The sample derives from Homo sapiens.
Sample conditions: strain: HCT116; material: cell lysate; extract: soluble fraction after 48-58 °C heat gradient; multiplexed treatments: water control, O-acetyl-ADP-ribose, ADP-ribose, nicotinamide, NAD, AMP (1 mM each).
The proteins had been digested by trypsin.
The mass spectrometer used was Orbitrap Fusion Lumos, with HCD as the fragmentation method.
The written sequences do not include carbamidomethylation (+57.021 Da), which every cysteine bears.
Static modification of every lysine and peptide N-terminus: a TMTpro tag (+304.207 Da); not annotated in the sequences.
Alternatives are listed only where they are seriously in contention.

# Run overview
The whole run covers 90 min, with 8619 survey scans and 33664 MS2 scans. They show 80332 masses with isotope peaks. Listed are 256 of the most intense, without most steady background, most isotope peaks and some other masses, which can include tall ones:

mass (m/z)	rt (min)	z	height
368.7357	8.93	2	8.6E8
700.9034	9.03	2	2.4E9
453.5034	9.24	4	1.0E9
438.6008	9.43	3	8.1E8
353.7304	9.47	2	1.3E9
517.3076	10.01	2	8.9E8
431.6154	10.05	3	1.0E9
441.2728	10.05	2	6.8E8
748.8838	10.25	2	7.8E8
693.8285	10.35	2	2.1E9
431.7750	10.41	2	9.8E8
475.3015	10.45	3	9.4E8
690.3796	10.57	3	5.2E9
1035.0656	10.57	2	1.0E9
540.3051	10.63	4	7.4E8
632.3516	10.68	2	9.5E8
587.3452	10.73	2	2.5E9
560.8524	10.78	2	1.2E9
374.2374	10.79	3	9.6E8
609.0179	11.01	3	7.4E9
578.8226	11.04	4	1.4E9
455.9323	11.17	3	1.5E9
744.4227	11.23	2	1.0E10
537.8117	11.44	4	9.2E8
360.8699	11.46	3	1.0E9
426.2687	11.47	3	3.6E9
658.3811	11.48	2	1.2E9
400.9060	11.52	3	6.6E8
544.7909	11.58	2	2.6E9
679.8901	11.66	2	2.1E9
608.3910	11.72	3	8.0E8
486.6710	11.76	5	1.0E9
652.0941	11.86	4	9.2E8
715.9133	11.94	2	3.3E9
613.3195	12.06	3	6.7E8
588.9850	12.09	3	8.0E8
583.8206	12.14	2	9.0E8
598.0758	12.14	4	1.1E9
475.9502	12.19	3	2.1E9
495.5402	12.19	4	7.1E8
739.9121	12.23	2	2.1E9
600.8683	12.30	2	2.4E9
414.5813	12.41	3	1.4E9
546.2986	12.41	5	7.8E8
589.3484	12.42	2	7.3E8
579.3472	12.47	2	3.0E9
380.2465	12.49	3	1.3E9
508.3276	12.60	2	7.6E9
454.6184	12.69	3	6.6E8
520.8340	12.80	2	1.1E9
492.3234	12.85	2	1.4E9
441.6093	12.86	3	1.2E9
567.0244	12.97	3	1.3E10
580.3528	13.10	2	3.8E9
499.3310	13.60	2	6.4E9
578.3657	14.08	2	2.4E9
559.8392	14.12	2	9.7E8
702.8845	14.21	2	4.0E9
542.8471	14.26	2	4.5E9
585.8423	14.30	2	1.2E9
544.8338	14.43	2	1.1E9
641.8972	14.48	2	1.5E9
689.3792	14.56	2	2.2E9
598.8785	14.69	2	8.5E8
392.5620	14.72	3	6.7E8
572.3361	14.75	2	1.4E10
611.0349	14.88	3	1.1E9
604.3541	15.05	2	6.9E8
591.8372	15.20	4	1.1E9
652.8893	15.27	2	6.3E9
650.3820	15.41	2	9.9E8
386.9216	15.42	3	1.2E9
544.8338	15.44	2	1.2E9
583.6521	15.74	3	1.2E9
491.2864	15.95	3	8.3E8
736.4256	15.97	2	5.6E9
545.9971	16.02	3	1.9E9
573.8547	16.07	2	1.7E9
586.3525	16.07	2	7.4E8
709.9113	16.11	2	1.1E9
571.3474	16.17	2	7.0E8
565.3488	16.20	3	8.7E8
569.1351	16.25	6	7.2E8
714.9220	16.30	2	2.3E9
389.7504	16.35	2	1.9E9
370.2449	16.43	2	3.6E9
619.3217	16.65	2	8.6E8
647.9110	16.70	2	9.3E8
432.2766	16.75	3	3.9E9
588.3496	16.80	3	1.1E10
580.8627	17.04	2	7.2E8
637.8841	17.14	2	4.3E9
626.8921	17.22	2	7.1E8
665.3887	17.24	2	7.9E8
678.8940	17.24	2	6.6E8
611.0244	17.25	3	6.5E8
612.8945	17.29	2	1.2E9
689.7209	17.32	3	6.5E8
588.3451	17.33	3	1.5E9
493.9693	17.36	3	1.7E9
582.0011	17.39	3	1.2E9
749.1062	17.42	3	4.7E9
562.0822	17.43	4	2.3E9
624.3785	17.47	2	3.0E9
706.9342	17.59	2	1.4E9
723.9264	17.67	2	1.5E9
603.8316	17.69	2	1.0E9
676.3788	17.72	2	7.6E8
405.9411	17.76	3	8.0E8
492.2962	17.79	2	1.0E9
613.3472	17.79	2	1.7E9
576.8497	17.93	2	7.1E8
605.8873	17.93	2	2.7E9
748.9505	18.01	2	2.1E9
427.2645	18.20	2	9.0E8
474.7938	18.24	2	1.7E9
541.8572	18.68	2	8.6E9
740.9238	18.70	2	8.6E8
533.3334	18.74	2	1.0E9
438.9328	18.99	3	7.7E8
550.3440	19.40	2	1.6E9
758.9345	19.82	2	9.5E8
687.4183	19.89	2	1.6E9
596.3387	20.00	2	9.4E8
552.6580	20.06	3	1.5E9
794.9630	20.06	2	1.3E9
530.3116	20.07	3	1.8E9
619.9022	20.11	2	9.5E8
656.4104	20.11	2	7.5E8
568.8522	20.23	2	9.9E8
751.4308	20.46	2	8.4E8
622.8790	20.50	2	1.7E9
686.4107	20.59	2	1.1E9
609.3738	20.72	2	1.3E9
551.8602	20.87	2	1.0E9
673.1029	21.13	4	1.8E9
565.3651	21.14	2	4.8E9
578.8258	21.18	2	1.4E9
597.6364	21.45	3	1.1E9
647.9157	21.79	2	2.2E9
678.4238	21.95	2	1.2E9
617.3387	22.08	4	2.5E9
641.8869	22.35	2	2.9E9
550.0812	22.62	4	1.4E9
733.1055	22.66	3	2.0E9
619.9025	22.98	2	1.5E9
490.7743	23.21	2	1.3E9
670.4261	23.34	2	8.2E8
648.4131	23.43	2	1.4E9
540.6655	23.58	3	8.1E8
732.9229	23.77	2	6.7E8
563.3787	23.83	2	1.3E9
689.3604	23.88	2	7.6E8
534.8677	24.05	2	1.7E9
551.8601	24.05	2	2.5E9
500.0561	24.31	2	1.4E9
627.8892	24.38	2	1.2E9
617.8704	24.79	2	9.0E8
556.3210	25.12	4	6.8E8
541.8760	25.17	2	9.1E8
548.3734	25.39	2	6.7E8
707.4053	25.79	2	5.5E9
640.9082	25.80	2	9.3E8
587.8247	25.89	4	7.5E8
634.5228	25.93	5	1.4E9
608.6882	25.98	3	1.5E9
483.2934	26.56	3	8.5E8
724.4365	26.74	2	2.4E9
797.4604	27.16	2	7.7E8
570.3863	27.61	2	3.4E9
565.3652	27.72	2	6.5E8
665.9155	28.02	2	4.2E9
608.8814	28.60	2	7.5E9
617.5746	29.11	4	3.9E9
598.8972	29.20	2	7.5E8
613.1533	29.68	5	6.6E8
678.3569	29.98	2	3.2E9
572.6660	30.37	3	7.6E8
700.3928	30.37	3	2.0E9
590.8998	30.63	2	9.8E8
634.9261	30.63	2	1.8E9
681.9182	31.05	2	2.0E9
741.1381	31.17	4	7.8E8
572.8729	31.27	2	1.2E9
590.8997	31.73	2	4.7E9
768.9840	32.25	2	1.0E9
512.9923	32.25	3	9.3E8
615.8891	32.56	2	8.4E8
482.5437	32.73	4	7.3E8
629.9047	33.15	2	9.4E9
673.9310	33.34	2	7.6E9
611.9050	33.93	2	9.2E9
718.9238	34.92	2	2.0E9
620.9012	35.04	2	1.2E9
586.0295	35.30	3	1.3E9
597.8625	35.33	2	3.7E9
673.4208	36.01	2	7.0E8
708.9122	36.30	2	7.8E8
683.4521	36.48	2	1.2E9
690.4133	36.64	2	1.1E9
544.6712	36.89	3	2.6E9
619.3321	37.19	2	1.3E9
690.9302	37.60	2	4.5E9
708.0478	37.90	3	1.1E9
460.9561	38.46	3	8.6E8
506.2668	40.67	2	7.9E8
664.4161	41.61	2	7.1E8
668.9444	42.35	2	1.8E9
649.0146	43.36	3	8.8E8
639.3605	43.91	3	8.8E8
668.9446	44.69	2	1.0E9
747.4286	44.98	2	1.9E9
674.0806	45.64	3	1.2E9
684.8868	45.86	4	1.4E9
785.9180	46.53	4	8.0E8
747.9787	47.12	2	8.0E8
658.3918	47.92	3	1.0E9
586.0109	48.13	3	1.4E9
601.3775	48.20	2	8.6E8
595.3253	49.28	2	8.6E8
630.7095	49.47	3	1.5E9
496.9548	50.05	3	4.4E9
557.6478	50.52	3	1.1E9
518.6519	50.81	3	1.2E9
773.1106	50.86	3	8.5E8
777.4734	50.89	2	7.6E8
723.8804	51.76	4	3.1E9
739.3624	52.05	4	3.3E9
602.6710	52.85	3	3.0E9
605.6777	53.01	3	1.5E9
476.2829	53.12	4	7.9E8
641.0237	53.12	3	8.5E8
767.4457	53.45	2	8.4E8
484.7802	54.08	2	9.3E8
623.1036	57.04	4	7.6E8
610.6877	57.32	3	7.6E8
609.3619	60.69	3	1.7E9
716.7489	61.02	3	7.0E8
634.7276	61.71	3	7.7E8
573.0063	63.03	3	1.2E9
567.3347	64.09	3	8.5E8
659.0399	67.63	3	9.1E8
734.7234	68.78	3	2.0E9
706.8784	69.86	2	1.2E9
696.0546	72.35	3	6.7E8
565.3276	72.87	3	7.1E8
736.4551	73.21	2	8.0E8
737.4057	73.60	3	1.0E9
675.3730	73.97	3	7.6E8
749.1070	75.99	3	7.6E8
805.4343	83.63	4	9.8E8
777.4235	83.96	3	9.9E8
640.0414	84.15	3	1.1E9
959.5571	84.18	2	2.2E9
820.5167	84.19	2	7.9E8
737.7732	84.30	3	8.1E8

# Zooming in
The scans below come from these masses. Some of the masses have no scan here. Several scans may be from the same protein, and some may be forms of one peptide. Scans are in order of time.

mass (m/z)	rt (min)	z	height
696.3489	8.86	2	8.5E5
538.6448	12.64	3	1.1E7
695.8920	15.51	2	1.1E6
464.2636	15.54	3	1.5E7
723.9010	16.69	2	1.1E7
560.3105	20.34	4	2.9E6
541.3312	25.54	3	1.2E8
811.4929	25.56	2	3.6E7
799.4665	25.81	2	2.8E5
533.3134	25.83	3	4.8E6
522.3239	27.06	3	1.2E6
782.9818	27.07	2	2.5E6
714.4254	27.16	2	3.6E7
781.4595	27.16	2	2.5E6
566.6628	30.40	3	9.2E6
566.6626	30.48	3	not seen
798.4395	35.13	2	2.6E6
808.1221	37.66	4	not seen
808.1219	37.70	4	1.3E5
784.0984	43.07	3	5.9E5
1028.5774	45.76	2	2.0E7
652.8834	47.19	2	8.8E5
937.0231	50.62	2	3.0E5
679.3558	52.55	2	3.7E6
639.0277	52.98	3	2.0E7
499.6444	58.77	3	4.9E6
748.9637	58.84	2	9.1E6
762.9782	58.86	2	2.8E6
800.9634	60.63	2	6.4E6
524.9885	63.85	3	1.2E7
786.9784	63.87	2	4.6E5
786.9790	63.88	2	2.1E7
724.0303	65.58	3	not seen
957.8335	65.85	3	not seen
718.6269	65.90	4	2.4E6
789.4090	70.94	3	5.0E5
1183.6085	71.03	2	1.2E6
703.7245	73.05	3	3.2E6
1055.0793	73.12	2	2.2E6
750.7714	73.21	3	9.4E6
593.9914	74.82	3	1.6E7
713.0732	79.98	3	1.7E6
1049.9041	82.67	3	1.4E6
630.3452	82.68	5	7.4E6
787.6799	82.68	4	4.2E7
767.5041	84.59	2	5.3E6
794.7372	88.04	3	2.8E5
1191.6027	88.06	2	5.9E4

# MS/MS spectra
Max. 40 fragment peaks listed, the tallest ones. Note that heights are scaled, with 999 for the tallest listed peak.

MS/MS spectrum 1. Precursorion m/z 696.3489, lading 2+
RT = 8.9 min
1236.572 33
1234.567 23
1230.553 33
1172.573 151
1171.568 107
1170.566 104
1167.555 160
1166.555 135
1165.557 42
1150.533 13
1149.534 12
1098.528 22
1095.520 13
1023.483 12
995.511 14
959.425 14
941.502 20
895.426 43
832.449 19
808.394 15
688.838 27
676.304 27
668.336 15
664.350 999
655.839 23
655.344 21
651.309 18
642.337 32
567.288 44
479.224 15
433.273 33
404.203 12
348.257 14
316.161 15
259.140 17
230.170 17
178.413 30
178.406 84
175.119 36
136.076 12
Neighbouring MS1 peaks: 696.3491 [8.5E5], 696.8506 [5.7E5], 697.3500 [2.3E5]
Proposed sequence: QSGM[Oxidation]TAYGTR
How sure: highly likely
Source protein: Calponin-2 (CNN2, Q99439)
Fragment ions: 136.076 = immonium Y, 175.119 = y1, 259.140 = y2-NH3, 316.161 = y3-NH3, 433.273 = b1, 479.224 = y4-NH3, 567.288 = y5, 651.309 = y6-NH3, 664.350 = prec-CH4SO++, 668.336 = y6, 808.394 = y8-CH4SO, 832.449 = b6-CH4SO, 895.426 = y9-CH4SO, 959.425 = y9, 995.511 = b7-CH4SO, 1098.528 = b8-H2O

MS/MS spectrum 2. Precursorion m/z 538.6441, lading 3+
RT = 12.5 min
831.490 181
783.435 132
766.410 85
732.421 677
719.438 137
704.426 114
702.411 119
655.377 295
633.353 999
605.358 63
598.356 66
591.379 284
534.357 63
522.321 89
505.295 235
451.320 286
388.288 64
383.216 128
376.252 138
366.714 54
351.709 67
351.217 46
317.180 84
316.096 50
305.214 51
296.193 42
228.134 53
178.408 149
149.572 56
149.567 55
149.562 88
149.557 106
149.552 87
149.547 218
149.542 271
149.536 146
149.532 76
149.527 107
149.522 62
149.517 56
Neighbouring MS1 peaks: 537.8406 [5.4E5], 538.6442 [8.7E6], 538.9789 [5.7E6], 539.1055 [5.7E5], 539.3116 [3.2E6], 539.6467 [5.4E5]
Proposed sequence: AEQVVQGM[Oxidation]K
How sure: almost certain
Source protein: Thioredoxin domain-containing protein 12 (TXNDC12, O95881)
Fragment ions: 228.134 = QV internal, 305.214 = whole tag, 376.252 = b1, 451.320 = y1, 505.295 = b2, 534.357 = y2-CH4SO, 591.379 = y3-CH4SO, 598.356 = y2, 605.358 = a3, 633.353 = b3, 655.377 = y3, 704.426 = a4, 719.438 = y4-CH4SO, 732.421 = b4, 766.410 = y4-NH3, 783.435 = y4, 831.490 = b5

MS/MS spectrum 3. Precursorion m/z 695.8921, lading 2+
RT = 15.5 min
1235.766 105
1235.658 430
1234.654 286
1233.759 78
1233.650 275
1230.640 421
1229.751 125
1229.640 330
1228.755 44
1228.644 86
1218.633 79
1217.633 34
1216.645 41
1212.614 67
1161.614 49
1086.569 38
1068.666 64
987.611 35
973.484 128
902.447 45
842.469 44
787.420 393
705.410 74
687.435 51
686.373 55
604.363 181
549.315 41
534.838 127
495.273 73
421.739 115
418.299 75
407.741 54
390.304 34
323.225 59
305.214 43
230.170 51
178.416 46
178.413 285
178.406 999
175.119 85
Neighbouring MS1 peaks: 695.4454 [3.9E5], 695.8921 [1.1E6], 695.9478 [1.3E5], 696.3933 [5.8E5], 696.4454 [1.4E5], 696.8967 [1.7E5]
Proposed sequence: LADTHFVQR
How sure: almost certain
Source protein: DNA-directed RNA polymerase III subunit RPC3 (POLR3C, Q9BUI4)
Fragment ions: 175.119 = y1, 305.214 = whole tag, 390.304 = a1, 418.299 = b1, 421.739 = b5++, 495.273 = b6++, 549.315 = y4, 604.363 = b3, 686.373 = y5, 705.410 = b4, 787.420 = y6, 842.469 = b5, 902.447 = y7, 973.484 = y8

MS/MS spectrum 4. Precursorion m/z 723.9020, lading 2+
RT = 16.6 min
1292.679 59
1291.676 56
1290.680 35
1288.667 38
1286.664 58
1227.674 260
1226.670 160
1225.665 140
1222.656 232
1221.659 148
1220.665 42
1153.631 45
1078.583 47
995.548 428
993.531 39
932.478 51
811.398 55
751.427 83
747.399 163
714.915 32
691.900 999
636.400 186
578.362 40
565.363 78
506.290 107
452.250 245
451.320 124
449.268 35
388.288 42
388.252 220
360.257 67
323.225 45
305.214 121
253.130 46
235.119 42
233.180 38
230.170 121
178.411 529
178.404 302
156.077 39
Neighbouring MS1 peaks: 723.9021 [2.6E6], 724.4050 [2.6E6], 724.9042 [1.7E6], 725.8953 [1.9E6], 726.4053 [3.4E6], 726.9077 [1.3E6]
Proposed sequence: M[Oxidation]PFDANK
How sure: almost certain
Source protein: Beta-catenin-like protein 1 (CTNNBL1, Q8WYA6)
Fragment ions: 305.214 = whole tag, 451.320 = y1, 452.250 = b1, 565.363 = y2, 636.400 = y3, 691.900 = prec-CH4SO++, 747.399 = b4-CH4SO, 751.427 = y4, 811.398 = b4, 932.478 = b6-CH4SO, 995.548 = y6

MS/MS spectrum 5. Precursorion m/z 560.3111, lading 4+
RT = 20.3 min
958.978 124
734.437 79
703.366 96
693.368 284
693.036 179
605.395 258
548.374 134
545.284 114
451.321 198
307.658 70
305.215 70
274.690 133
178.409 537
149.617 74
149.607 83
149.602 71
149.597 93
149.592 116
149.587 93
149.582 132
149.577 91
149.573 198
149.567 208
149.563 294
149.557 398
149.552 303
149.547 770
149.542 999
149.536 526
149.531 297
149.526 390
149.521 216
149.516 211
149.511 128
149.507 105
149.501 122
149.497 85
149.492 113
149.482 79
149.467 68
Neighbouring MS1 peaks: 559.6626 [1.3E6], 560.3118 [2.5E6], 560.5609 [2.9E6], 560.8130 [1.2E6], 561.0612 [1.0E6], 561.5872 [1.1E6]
Proposed sequence: no confident match

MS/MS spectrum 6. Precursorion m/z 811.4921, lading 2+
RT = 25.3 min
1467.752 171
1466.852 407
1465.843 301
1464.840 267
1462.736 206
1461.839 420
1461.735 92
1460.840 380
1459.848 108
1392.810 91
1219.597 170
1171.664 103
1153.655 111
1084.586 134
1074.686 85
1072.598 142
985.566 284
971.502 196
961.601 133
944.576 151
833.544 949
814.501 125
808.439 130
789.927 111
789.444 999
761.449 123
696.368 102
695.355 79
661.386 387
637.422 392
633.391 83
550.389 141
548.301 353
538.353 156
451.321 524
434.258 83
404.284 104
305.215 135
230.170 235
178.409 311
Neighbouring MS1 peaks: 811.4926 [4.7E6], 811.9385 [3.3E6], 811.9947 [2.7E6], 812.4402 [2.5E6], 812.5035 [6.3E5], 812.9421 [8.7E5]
Proposed sequence: GGEIQPVSVK
How sure: almost certain
Source protein: 10 kDa heat shock protein, mitochondrial (HSPE1, P61604)
Fragment ions: 305.215 = whole tag, 451.321 = y1, 548.301 = b3, 550.389 = y2, 633.391 = a4, 637.422 = y3, 661.386 = b4, 761.449 = a5, 789.444 = b5, 833.544 = y5, 944.576 = y6-NH3, 961.601 = y6, 985.566 = b7, 1072.598 = b8, 1074.686 = y7, 1153.655 = b9-H2O, 1171.664 = b9

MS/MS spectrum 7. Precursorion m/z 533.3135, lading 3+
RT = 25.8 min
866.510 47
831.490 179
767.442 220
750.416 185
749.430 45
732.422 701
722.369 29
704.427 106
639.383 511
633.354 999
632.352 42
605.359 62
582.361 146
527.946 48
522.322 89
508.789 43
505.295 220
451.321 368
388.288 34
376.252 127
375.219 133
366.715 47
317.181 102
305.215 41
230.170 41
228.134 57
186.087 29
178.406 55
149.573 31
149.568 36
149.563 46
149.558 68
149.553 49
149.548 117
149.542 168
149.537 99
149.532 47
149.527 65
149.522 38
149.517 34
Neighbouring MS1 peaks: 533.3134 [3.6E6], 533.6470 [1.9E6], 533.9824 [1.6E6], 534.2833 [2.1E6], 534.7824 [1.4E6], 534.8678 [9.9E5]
Against scan 2, this peptide measures about 15.99 Da lighter. The peaks in common include scan 2's b1, b2, b3, b4, b5 and y1. Moved by the same mass: that scan's y2 to 582.361, y3 to 639.383, y4 to 767.442.
Proposed sequence: AEQVVQGMK
How sure: almost certain
Source protein: Thioredoxin domain-containing protein 12 (TXNDC12, O95881)
Fragment ions: 186.087 = QG internal, 228.134 = QV internal, 305.215 = whole tag, 376.252 = b1, 451.321 = y1, 505.295 = b2, 582.361 = y2, 605.359 = a3, 633.354 = b3, 639.383 = y3, 704.427 = a4, 732.422 = b4, 749.430 = y4-H2O, 750.416 = y4-NH3, 767.442 = y4, 831.490 = b5, 866.510 = y5

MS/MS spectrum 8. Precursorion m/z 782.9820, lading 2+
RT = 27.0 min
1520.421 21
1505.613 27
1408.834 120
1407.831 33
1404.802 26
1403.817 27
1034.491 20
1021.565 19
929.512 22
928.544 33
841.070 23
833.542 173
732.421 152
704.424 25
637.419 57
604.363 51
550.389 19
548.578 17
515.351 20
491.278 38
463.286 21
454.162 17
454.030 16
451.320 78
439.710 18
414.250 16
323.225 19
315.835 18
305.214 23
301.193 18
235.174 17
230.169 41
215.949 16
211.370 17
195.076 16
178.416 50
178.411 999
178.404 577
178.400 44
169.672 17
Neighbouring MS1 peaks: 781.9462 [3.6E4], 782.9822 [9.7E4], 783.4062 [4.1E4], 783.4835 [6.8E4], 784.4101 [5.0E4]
Compared with scan 6, the neutral mass is about 57.02 Da lighter. Recurring here: that scan's y1, y2, y3 and y5. Moved by the same mass: scan 6's b3 to 491.278 (b2 here), b4 to 604.363 (b3 here), b5 to 732.421 (b4 here), b7 to 928.544 (b6 here).
Proposed sequence: GEIQPVSVK
How sure: almost certain
Source protein: 10 kDa heat shock protein, mitochondrial (HSPE1, P61604)
Fragment ions: 305.214 = whole tag, 451.320 = y1, 463.286 = a2, 491.278 = b2, 550.389 = y2, 604.363 = b3, 637.419 = y3, 704.424 = a4, 732.421 = b4, 833.542 = y5, 928.544 = b6

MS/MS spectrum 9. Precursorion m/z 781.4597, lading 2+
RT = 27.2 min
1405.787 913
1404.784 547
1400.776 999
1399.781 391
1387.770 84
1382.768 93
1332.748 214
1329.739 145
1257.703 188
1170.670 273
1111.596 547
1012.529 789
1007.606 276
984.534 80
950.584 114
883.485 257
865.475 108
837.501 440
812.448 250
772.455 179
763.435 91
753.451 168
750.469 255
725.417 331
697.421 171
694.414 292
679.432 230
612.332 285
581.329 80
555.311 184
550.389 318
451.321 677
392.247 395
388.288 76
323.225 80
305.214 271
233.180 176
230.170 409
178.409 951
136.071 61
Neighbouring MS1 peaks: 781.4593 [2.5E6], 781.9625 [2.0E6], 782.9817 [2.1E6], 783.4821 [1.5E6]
Proposed sequence: SYGLSAEVK
How sure: almost certain
Source protein: Calponin-2 (CNN2, Q99439) (or a close relative)
Fragment ions: 305.214 = whole tag, 392.247 = b1, 451.321 = y1, 550.389 = y2, 555.311 = b2, 612.332 = b3, 679.432 = y3, 697.421 = a4, 725.417 = b4, 750.469 = y4, 772.455 = prec-H2O++, 812.448 = b5, 837.501 = y5, 865.475 = b6-H2O, 883.485 = b6, 950.584 = y6, 984.534 = a7, 1007.606 = y7, 1012.529 = b7, 1111.596 = b8, 1170.670 = y8

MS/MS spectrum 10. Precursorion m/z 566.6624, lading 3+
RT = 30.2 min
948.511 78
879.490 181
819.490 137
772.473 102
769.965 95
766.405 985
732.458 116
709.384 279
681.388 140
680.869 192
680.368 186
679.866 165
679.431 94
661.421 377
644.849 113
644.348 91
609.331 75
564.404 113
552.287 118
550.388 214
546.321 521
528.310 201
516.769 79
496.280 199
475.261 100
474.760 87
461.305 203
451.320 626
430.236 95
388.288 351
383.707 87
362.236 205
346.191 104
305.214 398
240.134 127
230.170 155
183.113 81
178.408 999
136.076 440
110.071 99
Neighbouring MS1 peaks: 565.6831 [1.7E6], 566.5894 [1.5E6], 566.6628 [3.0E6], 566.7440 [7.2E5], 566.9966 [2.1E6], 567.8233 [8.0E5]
Against scan 9, this peptide measures about 136.06 Da heavier. The peaks in common include that scan's y1, y2 and y3. Moved by the same mass: that scan's b5 to 948.511 (b7 here).
Proposed sequence: GPSYGLS[Dehydrated]AEVK
How sure: more likely than not
Next best: GPSYGLSAE[Dehydrated]VK (less likely)
The peaks do not settle the modification site.
Source protein: Calponin-2 (CNN2, Q99439) (or a close relative)
Fragment ions, taking the likeliest candidate: 136.076 = immonium Y, 183.113 = LS[Dehydrated] internal, 240.134 = GLS[Dehydrated] internal, 305.214 = whole tag, 362.236 = b1, 451.320 = y1, 528.310 = b3-H2O, 546.321 = b3, 550.388 = y2, 661.421 = y3-H2O, 679.431 = y3, 681.388 = a4, 709.384 = b4, 732.458 = y4-H2O, 766.405 = b5, 819.490 = y5, 879.490 = b6, 948.511 = b7

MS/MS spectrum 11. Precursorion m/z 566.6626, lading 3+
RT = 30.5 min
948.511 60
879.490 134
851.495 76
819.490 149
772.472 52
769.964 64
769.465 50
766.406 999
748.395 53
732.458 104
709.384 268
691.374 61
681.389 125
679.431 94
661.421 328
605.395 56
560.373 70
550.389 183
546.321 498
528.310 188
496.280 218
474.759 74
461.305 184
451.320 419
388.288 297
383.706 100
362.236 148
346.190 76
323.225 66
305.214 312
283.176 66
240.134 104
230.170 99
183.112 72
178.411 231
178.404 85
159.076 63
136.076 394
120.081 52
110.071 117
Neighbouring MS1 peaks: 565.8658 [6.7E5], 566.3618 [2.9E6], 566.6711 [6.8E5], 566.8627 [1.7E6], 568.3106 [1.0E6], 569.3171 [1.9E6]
Compared with scan 9, the neutral mass is about 136.06 Da heavier. Shared peaks include that scan's y1, y2 and y3. Moved by the same mass: scan 9's b5 to 948.511 (b7 here).
Proposed sequence: GPSYGLS[Dehydrated]AEVK
How sure: more likely than not
Next best: GPSYGLSAE[Dehydrated]VK (less likely)
The peaks do not settle the modification site.
Source protein: Calponin-2 (CNN2, Q99439) (or a close relative)
Fragment ions, taking the likeliest candidate: 136.076 = immonium Y, 183.112 = LS[Dehydrated] internal, 240.134 = GLS[Dehydrated] internal, 305.214 = whole tag, 362.236 = b1, 451.320 = y1, 528.310 = b3-H2O, 546.321 = b3, 550.389 = y2, 661.421 = y3-H2O, 679.431 = y3, 681.389 = a4, 691.374 = b4-H2O, 709.384 = b4, 732.458 = y4-H2O, 748.395 = b5-H2O, 766.406 = b5, 819.490 = y5, 851.495 = a6, 879.490 = b6, 948.511 = b7

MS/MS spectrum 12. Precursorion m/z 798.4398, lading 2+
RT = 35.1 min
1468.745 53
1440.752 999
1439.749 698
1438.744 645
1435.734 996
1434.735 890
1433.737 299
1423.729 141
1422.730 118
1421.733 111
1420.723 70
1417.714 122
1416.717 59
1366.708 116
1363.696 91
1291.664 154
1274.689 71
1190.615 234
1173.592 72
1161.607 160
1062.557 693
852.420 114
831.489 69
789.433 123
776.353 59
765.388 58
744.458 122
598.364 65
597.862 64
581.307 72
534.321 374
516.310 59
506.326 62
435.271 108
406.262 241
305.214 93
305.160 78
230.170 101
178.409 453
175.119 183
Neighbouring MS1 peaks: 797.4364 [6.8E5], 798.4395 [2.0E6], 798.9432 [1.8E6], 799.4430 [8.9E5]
Proposed sequence: TQPLSSNEIFR
How sure: almost certain
Source protein: DNA-directed RNA polymerase III subunit RPC3 (POLR3C, Q9BUI4)
Fragment ions: 175.119 = y1, 305.160 = y2-NH3, 305.214 = whole tag, 406.262 = b1, 435.271 = y3, 506.326 = a2, 516.310 = b2-H2O, 534.321 = b2, 744.458 = b4, 765.388 = y6, 789.433 = prec-H2O++, 831.489 = b5, 852.420 = y7, 1062.557 = y9, 1161.607 = b8, 1173.592 = y10-NH3, 1190.615 = y10, 1274.689 = b9

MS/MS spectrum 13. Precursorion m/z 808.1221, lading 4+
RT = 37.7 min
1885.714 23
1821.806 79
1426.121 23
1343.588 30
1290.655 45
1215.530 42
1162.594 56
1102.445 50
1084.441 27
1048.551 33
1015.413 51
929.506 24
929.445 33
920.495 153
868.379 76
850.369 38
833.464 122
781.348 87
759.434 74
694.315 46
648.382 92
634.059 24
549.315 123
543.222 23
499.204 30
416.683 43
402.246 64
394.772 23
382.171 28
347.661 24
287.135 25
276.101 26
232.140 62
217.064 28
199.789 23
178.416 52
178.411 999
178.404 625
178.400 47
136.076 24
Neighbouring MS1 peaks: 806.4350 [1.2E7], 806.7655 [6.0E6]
Proposed sequence: CDNSSM[Oxidation]SLQM[Oxidation]GYTQGANQSGQVFGLGR
How sure: almost certain
Source protein: Calponin-2 (CNN2, Q99439)
Fragment ions: 136.076 = immonium Y, 232.140 = y2, 287.135 = TQG internal, 402.246 = y4, 549.315 = y5, 648.382 = y6, 694.315 = b3, 781.348 = b4, 833.464 = y8, 850.369 = b5-H2O, 868.379 = b5, 920.495 = y9, 1015.413 = b6, 1048.551 = y10, 1084.441 = b7-H2O, 1102.445 = b7, 1162.594 = y11, 1215.530 = b8, 1290.655 = y13, 1343.588 = b9

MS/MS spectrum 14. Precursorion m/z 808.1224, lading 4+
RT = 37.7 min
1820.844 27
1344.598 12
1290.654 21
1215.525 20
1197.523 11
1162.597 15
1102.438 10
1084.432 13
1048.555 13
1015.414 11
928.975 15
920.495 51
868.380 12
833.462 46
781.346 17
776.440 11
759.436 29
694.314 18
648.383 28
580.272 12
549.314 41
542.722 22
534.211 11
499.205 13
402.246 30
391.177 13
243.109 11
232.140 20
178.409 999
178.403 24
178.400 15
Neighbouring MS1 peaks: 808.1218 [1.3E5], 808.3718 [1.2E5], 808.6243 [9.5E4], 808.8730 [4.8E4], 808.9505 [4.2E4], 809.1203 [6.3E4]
The same precursor as scan 13 and at about the same time. Shared peaks include that scan's y4, y5, y6, y8, y9, y10, y11 and y13.
Proposed sequence: CDNSSM[Oxidation]SLQM[Oxidation]GYTQGANQSGQVFGLGR
How sure: almost certain
Source protein: Calponin-2 (CNN2, Q99439)
Fragment ions: 232.140 = y2, 243.109 = GAN internal, 402.246 = y4, 549.314 = y5, 580.272 = b2, 648.383 = y6, 694.314 = b3, 776.440 = y7, 781.346 = b4, 833.462 = y8, 868.380 = b5, 920.495 = y9, 1015.414 = b6, 1048.555 = y10, 1084.432 = b7-H2O, 1102.438 = b7, 1162.597 = y11, 1197.523 = b8-H2O, 1215.525 = b8, 1290.654 = y13

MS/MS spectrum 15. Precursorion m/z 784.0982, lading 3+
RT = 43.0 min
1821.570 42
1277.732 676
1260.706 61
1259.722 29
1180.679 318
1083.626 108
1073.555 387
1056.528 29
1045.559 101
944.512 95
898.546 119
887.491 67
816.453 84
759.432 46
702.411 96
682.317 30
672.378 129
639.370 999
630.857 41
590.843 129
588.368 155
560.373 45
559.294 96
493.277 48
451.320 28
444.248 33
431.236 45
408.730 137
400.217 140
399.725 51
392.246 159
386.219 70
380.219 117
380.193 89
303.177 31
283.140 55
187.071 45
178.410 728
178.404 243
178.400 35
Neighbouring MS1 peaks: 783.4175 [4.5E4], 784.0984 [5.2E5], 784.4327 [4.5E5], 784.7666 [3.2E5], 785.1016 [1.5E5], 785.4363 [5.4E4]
Proposed sequence: SPVNGGAGEPPGQLLLQQQR
How sure: almost certain
Source protein: Tubulin polyglutamylase complex subunit 1 (TPGS1, Q6ZTW0)
Fragment ions: 187.071 = GE internal, 283.140 = PGQ internal, 303.177 = y2, 380.193 = PPGQ internal, 392.246 = b1, 431.236 = y3, 493.277 = PPGQL internal, 559.294 = y4, 560.373 = a3, 588.368 = b3, 590.843 = y10++, 630.857 = y11-NH3++, 639.370 = y11++, 672.378 = y5, 702.411 = b4, 759.432 = b5, 816.453 = b6, 887.491 = b7, 898.546 = y7, 944.512 = b8, 1045.559 = a9, 1056.528 = b9-NH3, 1073.555 = b9, 1083.626 = y9, 1180.679 = y10, 1260.706 = y11-NH3, 1277.732 = y11

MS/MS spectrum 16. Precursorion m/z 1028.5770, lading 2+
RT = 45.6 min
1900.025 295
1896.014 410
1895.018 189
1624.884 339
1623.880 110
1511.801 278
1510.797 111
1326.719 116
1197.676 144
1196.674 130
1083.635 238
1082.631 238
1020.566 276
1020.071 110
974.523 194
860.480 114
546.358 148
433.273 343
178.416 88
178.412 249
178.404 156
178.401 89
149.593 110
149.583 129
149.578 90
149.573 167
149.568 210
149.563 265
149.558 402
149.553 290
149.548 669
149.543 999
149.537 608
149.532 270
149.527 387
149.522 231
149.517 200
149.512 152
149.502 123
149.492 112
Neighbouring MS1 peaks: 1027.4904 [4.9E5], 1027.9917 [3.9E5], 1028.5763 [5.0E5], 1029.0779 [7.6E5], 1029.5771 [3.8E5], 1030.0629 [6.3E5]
Proposed sequence: QLGQENPQLLQQISR
How sure: more likely than not
Source protein: UV excision repair protein RAD23 homolog A (RAD23A, P54725), if the peptide is right
Fragment ions: 433.273 = b1, 546.358 = b2, 860.480 = b5, 974.523 = b6, 1020.071 = prec-NH3++, 1082.631 = y9, 1083.635 = y9 M+1, 1196.674 = y10, 1197.676 = y10 M+1, 1510.797 = y13, 1623.880 = y14

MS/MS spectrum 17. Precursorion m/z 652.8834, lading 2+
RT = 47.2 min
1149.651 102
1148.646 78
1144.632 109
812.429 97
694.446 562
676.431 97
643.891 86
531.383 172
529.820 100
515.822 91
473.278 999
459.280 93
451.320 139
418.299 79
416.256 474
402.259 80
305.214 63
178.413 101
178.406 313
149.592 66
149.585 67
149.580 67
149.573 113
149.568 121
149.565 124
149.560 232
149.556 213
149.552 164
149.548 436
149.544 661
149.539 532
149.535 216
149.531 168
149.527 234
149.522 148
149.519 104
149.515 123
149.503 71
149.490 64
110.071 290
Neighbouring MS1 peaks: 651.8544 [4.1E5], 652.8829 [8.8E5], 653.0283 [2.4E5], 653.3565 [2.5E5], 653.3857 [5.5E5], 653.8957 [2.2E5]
Proposed sequence: no confident match

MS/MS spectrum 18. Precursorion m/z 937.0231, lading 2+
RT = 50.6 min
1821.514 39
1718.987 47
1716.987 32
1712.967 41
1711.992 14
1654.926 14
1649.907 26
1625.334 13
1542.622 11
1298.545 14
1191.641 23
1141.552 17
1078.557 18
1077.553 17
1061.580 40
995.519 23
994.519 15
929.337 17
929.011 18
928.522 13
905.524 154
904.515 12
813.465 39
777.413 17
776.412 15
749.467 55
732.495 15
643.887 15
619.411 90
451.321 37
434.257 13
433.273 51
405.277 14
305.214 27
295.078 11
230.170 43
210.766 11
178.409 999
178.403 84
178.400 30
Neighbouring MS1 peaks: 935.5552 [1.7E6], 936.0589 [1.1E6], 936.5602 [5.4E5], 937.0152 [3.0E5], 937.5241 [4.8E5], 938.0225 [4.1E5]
Proposed sequence: QVEDFAM[Oxidation]IPAK
How sure: highly likely
Source protein: DNA-directed RNA polymerase III subunit RPC3 (POLR3C, Q9BUI4)
Fragment ions: 305.214 = whole tag, 405.277 = a1, 433.273 = b1, 451.321 = y1, 619.411 = y3, 732.495 = y4, 776.412 = b4, 994.519 = b6, 1077.553 = b7-CH4SO, 1078.557 = b7-CH4SO M+1, 1141.552 = b7

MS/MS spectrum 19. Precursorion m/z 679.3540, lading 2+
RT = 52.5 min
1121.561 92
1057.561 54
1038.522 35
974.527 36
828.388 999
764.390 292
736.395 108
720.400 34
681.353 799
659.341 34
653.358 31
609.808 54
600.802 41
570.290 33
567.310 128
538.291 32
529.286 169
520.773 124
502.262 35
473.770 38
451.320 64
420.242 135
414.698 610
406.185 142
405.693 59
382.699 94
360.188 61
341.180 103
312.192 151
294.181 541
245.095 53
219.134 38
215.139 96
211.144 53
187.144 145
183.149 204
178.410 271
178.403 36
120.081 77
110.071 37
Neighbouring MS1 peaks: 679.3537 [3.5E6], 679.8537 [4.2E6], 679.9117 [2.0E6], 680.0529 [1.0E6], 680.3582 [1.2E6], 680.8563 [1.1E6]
Proposed sequence: DFNM[Oxidation]PLTIS
How sure: almost certain
Source protein: PDZ and LIM domain protein 5 (PDLIM5, Q96HC4) (or a close relative)
Fragment ions: 120.081 = immonium F, 219.134 = y2, 294.181 = PLT-H2O internal, 312.192 = PLT internal, 420.242 = b1, 567.310 = b2, 653.358 = a3, 659.341 = y6-H2O, 681.353 = b3, 764.390 = b4-CH4SO, 828.388 = b4, 974.527 = b6-CH4SO, 1038.522 = b6, 1121.561 = b7-H2O

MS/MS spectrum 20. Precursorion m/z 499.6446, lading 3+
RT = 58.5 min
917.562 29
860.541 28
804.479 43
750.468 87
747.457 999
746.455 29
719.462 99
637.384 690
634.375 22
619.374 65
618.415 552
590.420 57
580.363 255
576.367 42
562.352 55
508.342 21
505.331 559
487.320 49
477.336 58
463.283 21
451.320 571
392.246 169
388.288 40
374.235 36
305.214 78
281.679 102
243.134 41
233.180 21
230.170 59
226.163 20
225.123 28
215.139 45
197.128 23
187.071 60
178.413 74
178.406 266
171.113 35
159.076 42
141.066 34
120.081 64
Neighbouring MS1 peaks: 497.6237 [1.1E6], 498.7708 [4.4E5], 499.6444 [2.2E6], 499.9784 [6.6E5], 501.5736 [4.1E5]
Proposed sequence: SLLELGEK
How sure: almost certain
Source protein: Spectrin alpha chain, non-erythrocytic 1 (SPTAN1, Q13813)
Fragment ions: 159.076 = GE-CO internal, 171.113 = LG internal, 187.071 = GE internal, 215.139 = LE-CO internal, 225.123 = LE-H2O internal, 226.163 = y1++, 243.134 = LE internal, 281.679 = y2-H2O++, 305.214 = whole tag, 392.246 = b1, 451.320 = y1, 477.336 = a2, 487.320 = b2-H2O, 505.331 = b2, 562.352 = y2-H2O, 580.363 = y2, 590.420 = a3, 618.415 = b3, 619.374 = y3-H2O, 637.384 = y3, 719.462 = a4, 747.457 = b4, 750.468 = y4, 860.541 = b5, 917.562 = b6

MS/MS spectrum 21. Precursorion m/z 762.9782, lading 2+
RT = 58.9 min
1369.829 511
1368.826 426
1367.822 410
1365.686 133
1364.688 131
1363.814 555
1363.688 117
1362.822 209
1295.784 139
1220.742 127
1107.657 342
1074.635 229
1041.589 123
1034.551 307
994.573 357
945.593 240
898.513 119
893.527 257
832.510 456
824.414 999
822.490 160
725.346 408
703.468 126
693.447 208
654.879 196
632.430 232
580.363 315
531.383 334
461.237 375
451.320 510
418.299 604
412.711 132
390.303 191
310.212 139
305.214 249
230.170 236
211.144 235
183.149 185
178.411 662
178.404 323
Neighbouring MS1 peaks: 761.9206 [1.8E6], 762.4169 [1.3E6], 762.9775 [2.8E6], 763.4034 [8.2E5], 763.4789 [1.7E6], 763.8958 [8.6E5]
Proposed sequence: LLTAEIEK
How sure: almost certain
Source protein: KH domain-containing, RNA-binding, signal transduction-associated protein 1 (KHDRBS1, Q07666)
Fragment ions: 305.214 = whole tag, 390.303 = a1, 418.299 = b1, 451.320 = y1, 531.383 = b2, 580.363 = y2, 632.430 = b3, 693.447 = y3, 703.468 = b4, 822.490 = y4, 832.510 = b5, 893.527 = y5, 945.593 = b6, 994.573 = y6, 1074.635 = b7, 1107.657 = y7

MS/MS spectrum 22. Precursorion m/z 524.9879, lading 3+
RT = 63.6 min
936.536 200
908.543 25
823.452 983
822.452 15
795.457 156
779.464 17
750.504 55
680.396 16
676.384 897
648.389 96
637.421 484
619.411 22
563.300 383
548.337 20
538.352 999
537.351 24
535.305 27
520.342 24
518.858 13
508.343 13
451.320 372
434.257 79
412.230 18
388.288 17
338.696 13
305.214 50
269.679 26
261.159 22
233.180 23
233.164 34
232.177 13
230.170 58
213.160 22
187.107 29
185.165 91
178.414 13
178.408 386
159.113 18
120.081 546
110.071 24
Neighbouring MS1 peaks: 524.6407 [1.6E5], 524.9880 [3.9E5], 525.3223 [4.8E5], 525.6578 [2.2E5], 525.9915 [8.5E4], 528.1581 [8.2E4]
Proposed sequence: EELFIVSK
How sure: almost certain
Source protein: Aldo-keto reductase family 1 member B1 (AKR1B1, P15121)
Fragment ions: 120.081 = immonium F, 159.113 = VS-CO internal, 185.165 = IV-CO internal, 187.107 = VS internal, 213.160 = IV internal, 233.164 = LF-CO internal, 261.159 = LF internal, 269.679 = y2++, 305.214 = whole tag, 434.257 = b1, 451.320 = y1, 520.342 = y2-H2O, 535.305 = a2, 538.352 = y2, 563.300 = b2, 619.411 = y3-H2O, 637.421 = y3, 648.389 = a3, 676.384 = b3, 750.504 = y4, 795.457 = a4, 823.452 = b4, 908.543 = a5, 936.536 = b5

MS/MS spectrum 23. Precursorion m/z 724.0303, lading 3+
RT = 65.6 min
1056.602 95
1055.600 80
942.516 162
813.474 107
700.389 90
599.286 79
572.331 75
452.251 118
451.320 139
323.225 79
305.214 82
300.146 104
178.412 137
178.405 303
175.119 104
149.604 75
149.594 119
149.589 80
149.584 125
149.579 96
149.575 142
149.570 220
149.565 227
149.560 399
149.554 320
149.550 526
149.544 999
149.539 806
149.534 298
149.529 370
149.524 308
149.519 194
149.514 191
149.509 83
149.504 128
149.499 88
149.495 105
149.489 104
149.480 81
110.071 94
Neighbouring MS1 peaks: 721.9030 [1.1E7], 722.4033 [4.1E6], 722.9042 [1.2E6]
Proposed sequence: M[Oxidation]M[Oxidation]LDQCLELQLFHR
How sure: highly likely
Source protein: Spectrin alpha chain, non-erythrocytic 1 (SPTAN1, Q13813)
Fragment ions: 110.071 = immonium H, 175.119 = y1, 305.214 = whole tag, 452.251 = b1, 572.331 = y4, 599.286 = b2, 700.389 = y5, 813.474 = y6, 942.516 = y7, 1055.600 = y8, 1056.602 = y8 M+1

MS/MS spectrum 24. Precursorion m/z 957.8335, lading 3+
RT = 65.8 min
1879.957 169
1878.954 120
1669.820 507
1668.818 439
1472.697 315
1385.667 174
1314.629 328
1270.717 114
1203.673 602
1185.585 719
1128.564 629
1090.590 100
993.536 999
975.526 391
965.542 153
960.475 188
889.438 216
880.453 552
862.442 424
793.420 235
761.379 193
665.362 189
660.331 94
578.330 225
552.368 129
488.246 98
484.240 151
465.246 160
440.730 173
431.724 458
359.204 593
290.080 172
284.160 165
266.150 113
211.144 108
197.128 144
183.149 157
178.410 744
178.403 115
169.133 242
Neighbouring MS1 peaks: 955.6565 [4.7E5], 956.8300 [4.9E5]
Proposed sequence: CLSQSLPLPVSAEGPAAQTTAEPSR
How sure: almost certain
Source protein: PAS domain-containing serine/threonine-protein kinase (PASK, Q96RG2)
Fragment ions: 169.133 = PV-CO internal, 183.149 = LP-CO internal, 197.128 = PV internal, 211.144 = LP internal, 266.150 = PVS-H2O internal, 284.160 = PVS internal, 359.204 = y3, 465.246 = b1, 484.240 = PVSAE internal, 488.246 = y4, 578.330 = b2, 660.331 = y6, 665.362 = b3, 761.379 = y7, 793.420 = b4, 862.442 = b5-H2O, 880.453 = b5, 889.438 = y8, 960.475 = y9, 965.542 = a6, 975.526 = b6-H2O, 993.536 = b6, 1090.590 = b7, 1128.564 = y11, 1185.585 = y12, 1203.673 = b8, 1314.629 = y13, 1385.667 = y14, 1472.697 = y15, 1668.818 = y17, 1669.820 = y17 M+1, 1878.954 = y19, 1879.957 = y19 M+1

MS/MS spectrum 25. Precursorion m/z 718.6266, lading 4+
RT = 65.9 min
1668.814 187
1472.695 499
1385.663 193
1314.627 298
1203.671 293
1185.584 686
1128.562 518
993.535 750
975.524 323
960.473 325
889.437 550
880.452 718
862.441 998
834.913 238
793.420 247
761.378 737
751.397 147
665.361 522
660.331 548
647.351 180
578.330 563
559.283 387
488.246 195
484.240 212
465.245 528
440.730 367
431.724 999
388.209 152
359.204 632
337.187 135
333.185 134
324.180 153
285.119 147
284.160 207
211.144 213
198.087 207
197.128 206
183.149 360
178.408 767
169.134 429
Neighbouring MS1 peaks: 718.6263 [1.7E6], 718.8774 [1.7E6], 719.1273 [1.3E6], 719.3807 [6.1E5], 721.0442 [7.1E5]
Same neutral mass as scan 24, at another charge and at about the same time. Recurring here: that scan's y8, y9, y11, y12, y13, y14, y15 and y17.
Proposed sequence: CLSQSLPLPVSAEGPAAQTTAEPSR
How sure: almost certain
Source protein: PAS domain-containing serine/threonine-protein kinase (PASK, Q96RG2)
Fragment ions: 169.134 = PV-CO internal, 183.149 = LP-CO internal, 197.128 = PV internal, 211.144 = LP internal, 284.160 = PVS internal, 359.204 = y3, 465.245 = b1, 484.240 = PVSAE internal, 488.246 = y4, 559.283 = y5, 578.330 = b2, 647.351 = b3-H2O, 660.331 = y6, 665.361 = b3, 761.378 = y7, 793.420 = b4, 834.913 = y17++, 862.441 = b5-H2O, 880.452 = b5, 889.437 = y8, 960.473 = y9, 975.524 = b6-H2O, 993.535 = b6, 1128.562 = y11, 1185.584 = y12, 1203.671 = b8, 1314.627 = y13, 1385.663 = y14, 1472.695 = y15, 1668.814 = y17

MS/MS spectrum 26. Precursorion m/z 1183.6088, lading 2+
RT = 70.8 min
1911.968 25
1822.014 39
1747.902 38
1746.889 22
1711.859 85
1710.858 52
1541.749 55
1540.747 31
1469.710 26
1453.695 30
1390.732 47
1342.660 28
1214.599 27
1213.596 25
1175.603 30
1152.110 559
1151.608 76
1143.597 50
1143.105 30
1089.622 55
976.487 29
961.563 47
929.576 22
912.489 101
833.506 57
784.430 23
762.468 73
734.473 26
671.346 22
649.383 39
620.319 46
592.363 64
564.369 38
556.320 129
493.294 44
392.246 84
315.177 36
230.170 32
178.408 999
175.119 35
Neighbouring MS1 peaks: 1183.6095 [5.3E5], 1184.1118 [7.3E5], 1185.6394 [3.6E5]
Proposed sequence: STVGLAQQWDQLDQLGM[Oxidation]R
How sure: almost certain
Source protein: Spectrin alpha chain, non-erythrocytic 1 (SPTAN1, Q13813)
Fragment ions: 175.119 = y1, 315.177 = y3-CH4SO, 392.246 = b1, 493.294 = b2, 556.320 = y5-CH4SO, 564.369 = a3, 592.363 = b3, 620.319 = y5, 649.383 = b4, 671.346 = y6-CH4SO, 734.473 = a5, 762.468 = b5, 784.430 = y7-CH4SO, 833.506 = b6, 912.489 = y8-CH4SO, 961.563 = b7, 976.487 = y8, 1089.622 = b8, 1151.608 = prec-CH4SO++, 1213.596 = y10-CH4SO, 1214.599 = y10-CH4SO M+1, 1390.732 = b10, 1469.710 = y12-CH4SO, 1540.747 = y13-CH4SO, 1541.749 = y13-CH4SO M+1, 1710.858 = y15-CH4SO, 1711.859 = y15-CH4SO M+1, 1746.889 = b13, 1747.902 = b13 M+1

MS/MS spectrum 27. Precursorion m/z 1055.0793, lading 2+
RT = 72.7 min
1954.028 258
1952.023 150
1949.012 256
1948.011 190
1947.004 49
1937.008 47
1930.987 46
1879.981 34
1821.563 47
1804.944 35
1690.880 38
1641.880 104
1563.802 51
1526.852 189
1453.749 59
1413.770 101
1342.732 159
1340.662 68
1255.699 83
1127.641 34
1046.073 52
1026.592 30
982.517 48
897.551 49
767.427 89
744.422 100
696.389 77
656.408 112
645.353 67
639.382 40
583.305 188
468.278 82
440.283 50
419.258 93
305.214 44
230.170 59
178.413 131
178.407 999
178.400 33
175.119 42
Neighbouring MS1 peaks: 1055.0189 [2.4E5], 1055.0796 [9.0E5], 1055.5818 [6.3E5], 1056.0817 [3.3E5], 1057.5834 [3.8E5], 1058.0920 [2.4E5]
Proposed sequence: YDLASGATEQLPLTGLR
How sure: almost certain
Source protein: Sortilin-related receptor (SORL1, Q92673)
Fragment ions: 175.119 = y1, 305.214 = whole tag, 440.283 = a1, 468.278 = b1, 583.305 = b2, 639.382 = y6-NH3, 656.408 = y6, 696.389 = b3, 767.427 = b4, 897.551 = y8, 982.517 = b7, 1026.592 = y9, 1046.073 = prec-H2O++, 1127.641 = y10, 1255.699 = y12, 1340.662 = b10, 1342.732 = y13, 1413.770 = y14, 1453.749 = b11, 1526.852 = y15, 1641.880 = y16

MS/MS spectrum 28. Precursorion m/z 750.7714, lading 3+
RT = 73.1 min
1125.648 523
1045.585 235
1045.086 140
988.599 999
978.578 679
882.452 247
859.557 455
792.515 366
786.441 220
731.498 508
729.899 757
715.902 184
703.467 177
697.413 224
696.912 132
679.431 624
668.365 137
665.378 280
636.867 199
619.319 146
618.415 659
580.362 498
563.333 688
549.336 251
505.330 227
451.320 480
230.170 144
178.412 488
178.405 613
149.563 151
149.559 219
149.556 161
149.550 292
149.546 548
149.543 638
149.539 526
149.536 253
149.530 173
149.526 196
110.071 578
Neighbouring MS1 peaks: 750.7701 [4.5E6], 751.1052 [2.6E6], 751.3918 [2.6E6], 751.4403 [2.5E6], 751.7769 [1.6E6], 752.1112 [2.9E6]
Proposed sequence: SLLLQEHFGEIVEK
How sure: almost certain
Source protein: DNA-directed RNA polymerase III subunit RPC3 (POLR3C, Q9BUI4)
Fragment ions: 110.071 = immonium H, 451.320 = y1, 505.330 = b2, 563.333 = b7++, 580.362 = y2, 618.415 = b3, 636.867 = b8++, 665.378 = b9++, 679.431 = y3, 729.899 = b10++, 731.498 = b4, 786.441 = b11++, 792.515 = y4, 859.557 = b5, 978.578 = y6, 988.599 = b6, 1125.648 = b7

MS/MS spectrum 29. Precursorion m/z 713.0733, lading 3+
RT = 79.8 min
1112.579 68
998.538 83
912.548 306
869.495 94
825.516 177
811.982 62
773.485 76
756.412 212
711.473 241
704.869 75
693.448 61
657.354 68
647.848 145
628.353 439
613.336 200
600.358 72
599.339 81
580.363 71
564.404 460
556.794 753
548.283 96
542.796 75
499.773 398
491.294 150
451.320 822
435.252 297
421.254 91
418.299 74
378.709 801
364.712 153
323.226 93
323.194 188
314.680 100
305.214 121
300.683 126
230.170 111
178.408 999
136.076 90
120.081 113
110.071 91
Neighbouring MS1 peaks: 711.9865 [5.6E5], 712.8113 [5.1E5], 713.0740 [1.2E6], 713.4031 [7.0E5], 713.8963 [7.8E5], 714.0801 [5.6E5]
Proposed sequence: WHQLENLSNFIK
How sure: almost certain
Source protein: Calponin-2 (CNN2, Q99439)
Fragment ions: 110.071 = immonium H, 120.081 = immonium F, 305.214 = whole tag, 314.680 = b2++, 378.709 = b3++, 435.252 = b4++, 451.320 = y1, 491.294 = b1, 499.773 = b5++, 548.283 = b6-NH3++, 556.794 = b6++, 564.404 = y2, 600.358 = a2, 613.336 = b7++, 628.353 = b2, 647.848 = b8-H2O++, 704.869 = b9-H2O++, 711.473 = y3, 756.412 = b3, 825.516 = y4, 869.495 = b4, 912.548 = y5, 998.538 = b5, 1112.579 = b6

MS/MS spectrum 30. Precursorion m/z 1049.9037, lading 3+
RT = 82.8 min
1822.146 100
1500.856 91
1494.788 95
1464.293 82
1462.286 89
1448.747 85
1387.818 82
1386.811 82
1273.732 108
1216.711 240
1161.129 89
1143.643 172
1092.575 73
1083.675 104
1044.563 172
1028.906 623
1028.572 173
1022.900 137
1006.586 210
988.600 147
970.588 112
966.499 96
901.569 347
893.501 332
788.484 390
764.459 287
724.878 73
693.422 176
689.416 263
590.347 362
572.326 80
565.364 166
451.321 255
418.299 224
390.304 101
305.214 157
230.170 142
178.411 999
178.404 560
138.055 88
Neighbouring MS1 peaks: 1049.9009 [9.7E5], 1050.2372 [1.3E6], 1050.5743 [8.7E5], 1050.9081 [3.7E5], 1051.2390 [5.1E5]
Proposed sequence: IGDVVLSIDGINAQGM[Oxidation]THLEAQNK
How sure: almost certain
Source protein: PDZ and LIM domain protein 5 (PDLIM5, Q96HC4)
Fragment ions: 305.214 = whole tag, 390.304 = a1, 418.299 = b1, 451.321 = y1, 565.364 = y2, 572.326 = y7++, 590.347 = b3, 689.416 = b4, 693.422 = y3, 724.878 = y10++, 764.459 = y4, 788.484 = b5, 893.501 = y5, 901.569 = b6, 966.499 = y15++, 970.588 = b7-H2O, 988.600 = b7, 1006.586 = y6, 1028.572 = prec-CH4SO+++, 1083.675 = b8-H2O, 1143.643 = y7, 1216.711 = b9, 1273.732 = b10, 1386.811 = b11, 1387.818 = b11 M+1, 1448.747 = y10, 1500.856 = b12

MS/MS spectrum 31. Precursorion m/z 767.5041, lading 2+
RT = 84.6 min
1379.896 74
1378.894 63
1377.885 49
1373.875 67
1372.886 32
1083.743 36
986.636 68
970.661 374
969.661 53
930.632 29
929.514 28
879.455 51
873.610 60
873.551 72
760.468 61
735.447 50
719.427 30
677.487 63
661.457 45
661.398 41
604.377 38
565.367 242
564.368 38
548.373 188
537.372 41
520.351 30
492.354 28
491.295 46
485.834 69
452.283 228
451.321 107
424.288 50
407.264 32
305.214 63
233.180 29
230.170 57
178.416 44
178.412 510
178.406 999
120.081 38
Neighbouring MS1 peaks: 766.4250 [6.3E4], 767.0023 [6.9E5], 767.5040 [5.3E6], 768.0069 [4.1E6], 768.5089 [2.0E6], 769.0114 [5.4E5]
Proposed sequence: WLGVLLPK
How sure: almost certain
Source protein: Beta-galactosidase (GLB1, P16278)
Fragment ions: 305.214 = whole tag, 451.321 = y1, 491.295 = b1, 548.373 = y2, 604.377 = b2, 661.398 = b3, 661.457 = y3, 760.468 = b4, 873.551 = b5, 873.610 = y5, 930.632 = y6, 986.636 = b6

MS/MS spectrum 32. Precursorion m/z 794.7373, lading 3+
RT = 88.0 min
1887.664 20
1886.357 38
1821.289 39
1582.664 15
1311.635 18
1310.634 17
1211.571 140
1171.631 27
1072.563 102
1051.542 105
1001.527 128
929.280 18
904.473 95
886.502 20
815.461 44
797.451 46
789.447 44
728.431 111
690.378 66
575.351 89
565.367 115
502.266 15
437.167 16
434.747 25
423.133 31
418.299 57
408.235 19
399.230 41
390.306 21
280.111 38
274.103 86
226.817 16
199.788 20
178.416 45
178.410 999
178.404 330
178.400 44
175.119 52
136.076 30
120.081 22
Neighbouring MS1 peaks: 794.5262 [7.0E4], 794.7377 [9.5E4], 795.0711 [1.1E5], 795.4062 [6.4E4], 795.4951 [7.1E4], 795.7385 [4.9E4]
Proposed sequence: LFYSADAVCFDVDSTVIR
How sure: almost certain
Source protein: Phosphoserine phosphatase (PSPH, P78330)
Fragment ions: 120.081 = immonium F, 136.076 = immonium Y, 175.119 = y1, 274.103 = SAD internal, 390.306 = a1, 418.299 = b1, 423.133 = CFD internal, 437.167 = YSAD internal, 565.367 = b2, 575.351 = y5, 690.378 = y6, 728.431 = b3, 789.447 = y7, 797.451 = b4-H2O, 815.461 = b4, 886.502 = b5, 904.473 = y8, 1001.527 = b6, 1051.542 = y9, 1072.563 = b7, 1171.631 = b8, 1211.571 = y10, 1310.634 = y11, 1311.635 = y11 M+1

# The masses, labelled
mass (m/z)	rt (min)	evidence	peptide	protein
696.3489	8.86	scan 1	QSGM[Oxidation]TAYGTR	CNN2
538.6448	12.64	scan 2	AEQVVQGM[Oxidation]K	TXNDC12
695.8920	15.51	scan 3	LADTHFVQR	POLR3C
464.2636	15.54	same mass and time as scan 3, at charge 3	LADTHFVQR	POLR3C
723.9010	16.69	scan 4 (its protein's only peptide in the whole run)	M[Oxidation]PFDANK	CTNNBL1 (rests on one peptide)
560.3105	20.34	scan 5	unknown	-
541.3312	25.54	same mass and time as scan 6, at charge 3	GGEIQPVSVK	HSPE1
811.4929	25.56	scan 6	GGEIQPVSVK	HSPE1
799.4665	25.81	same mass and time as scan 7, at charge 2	AEQVVQGMK	TXNDC12
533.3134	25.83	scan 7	AEQVVQGMK	TXNDC12
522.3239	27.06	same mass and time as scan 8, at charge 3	GEIQPVSVK	HSPE1
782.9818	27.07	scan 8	GEIQPVSVK	HSPE1
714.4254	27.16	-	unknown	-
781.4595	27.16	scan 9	SYGLSAEVK	CNN2 (or a close relative)
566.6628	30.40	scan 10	GPSYGLS[Dehydrated]AEVK (site uncertain)	CNN2 (or a close relative)
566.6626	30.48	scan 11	GPSYGLS[Dehydrated]AEVK (site uncertain)	CNN2 (or a close relative)
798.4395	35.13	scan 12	TQPLSSNEIFR	POLR3C
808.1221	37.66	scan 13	CDNSSM[Oxidation]SLQM[Oxidation]GYTQGANQSGQVFGLGR	CNN2
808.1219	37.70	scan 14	CDNSSM[Oxidation]SLQM[Oxidation]GYTQGANQSGQVFGLGR	CNN2
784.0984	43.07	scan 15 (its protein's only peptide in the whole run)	SPVNGGAGEPPGQLLLQQQR	TPGS1 (rests on one peptide)
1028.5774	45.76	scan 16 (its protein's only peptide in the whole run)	QLGQENPQLLQQISR (uncertain)	RAD23A, if the peptide is right (rests on one peptide)
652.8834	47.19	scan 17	unknown	-
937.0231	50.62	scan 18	QVEDFAM[Oxidation]IPAK	POLR3C
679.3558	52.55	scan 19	DFNM[Oxidation]PLTIS	PDLIM5 (or a close relative)
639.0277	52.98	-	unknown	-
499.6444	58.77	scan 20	SLLELGEK	SPTAN1
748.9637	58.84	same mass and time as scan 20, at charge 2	SLLELGEK	SPTAN1
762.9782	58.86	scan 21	LLTAEIEK	KHDRBS1
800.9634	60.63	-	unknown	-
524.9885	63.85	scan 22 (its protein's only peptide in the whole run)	EELFIVSK	AKR1B1 (rests on one peptide)
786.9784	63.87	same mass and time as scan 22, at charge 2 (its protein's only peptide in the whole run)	EELFIVSK	AKR1B1 (rests on one peptide)
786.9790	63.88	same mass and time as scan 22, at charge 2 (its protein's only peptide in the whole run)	EELFIVSK	AKR1B1 (rests on one peptide)
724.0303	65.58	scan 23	M[Oxidation]M[Oxidation]LDQCLELQLFHR	SPTAN1
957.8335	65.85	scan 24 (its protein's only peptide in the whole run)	CLSQSLPLPVSAEGPAAQTTAEPSR	PASK (rests on one peptide)
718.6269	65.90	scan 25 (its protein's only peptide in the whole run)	CLSQSLPLPVSAEGPAAQTTAEPSR	PASK (rests on one peptide)
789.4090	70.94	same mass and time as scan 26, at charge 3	STVGLAQQWDQLDQLGM[Oxidation]R	SPTAN1
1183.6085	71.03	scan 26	STVGLAQQWDQLDQLGM[Oxidation]R	SPTAN1
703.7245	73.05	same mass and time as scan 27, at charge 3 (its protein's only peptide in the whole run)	YDLASGATEQLPLTGLR	SORL1 (rests on one peptide)
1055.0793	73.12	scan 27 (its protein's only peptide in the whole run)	YDLASGATEQLPLTGLR	SORL1 (rests on one peptide)
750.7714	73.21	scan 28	SLLLQEHFGEIVEK	POLR3C
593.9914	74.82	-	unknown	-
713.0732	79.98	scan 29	WHQLENLSNFIK	CNN2
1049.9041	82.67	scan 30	IGDVVLSIDGINAQGM[Oxidation]THLEAQNK	PDLIM5
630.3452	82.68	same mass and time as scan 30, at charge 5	IGDVVLSIDGINAQGM[Oxidation]THLEAQNK	PDLIM5
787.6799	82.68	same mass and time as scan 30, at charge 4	IGDVVLSIDGINAQGM[Oxidation]THLEAQNK	PDLIM5
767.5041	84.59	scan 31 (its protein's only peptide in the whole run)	WLGVLLPK	GLB1 (rests on one peptide)
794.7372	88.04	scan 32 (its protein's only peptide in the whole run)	LFYSADAVCFDVDSTVIR	PSPH (rests on one peptide)
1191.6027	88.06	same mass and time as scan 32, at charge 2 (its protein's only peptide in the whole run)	LFYSADAVCFDVDSTVIR	PSPH (rests on one peptide)

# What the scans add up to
- Scans 1, 9, 10, 11, 13, 14 and 29: 5 peptides of Calponin-2 (CNN2, Q99439). These scans cover residues 9-19, 82-93, 178-187 and 240-266 of its 309 residues. 2 of the peptides could also come from a close relative.
- Scans 3, 12, 18 and 28: 4 peptides of DNA-directed RNA polymerase III subunit RPC3 (POLR3C, Q9BUI4). These scans cover residues 10-23, 151-159, 285-295 and 379-389 of its 534 residues.
- Scans 6 and 8: 2 peptides of 10 kDa heat shock protein, mitochondrial (HSPE1, P61604). These scans cover residues 57-66 of its 102 residues.
- Scans 19 and 30: 2 peptides of PDZ and LIM domain protein 5 (PDLIM5, Q96HC4). These scans cover residues 23-31 and 46-69 of its 596 residues. 1 of the peptides could also come from a close relative.
- Scans 20, 23 and 26: 3 peptides of Spectrin alpha chain, non-erythrocytic 1 (SPTAN1, Q13813). These scans cover residues 1075-1082, 1439-1452 and 2286-2303 of its 2472 residues.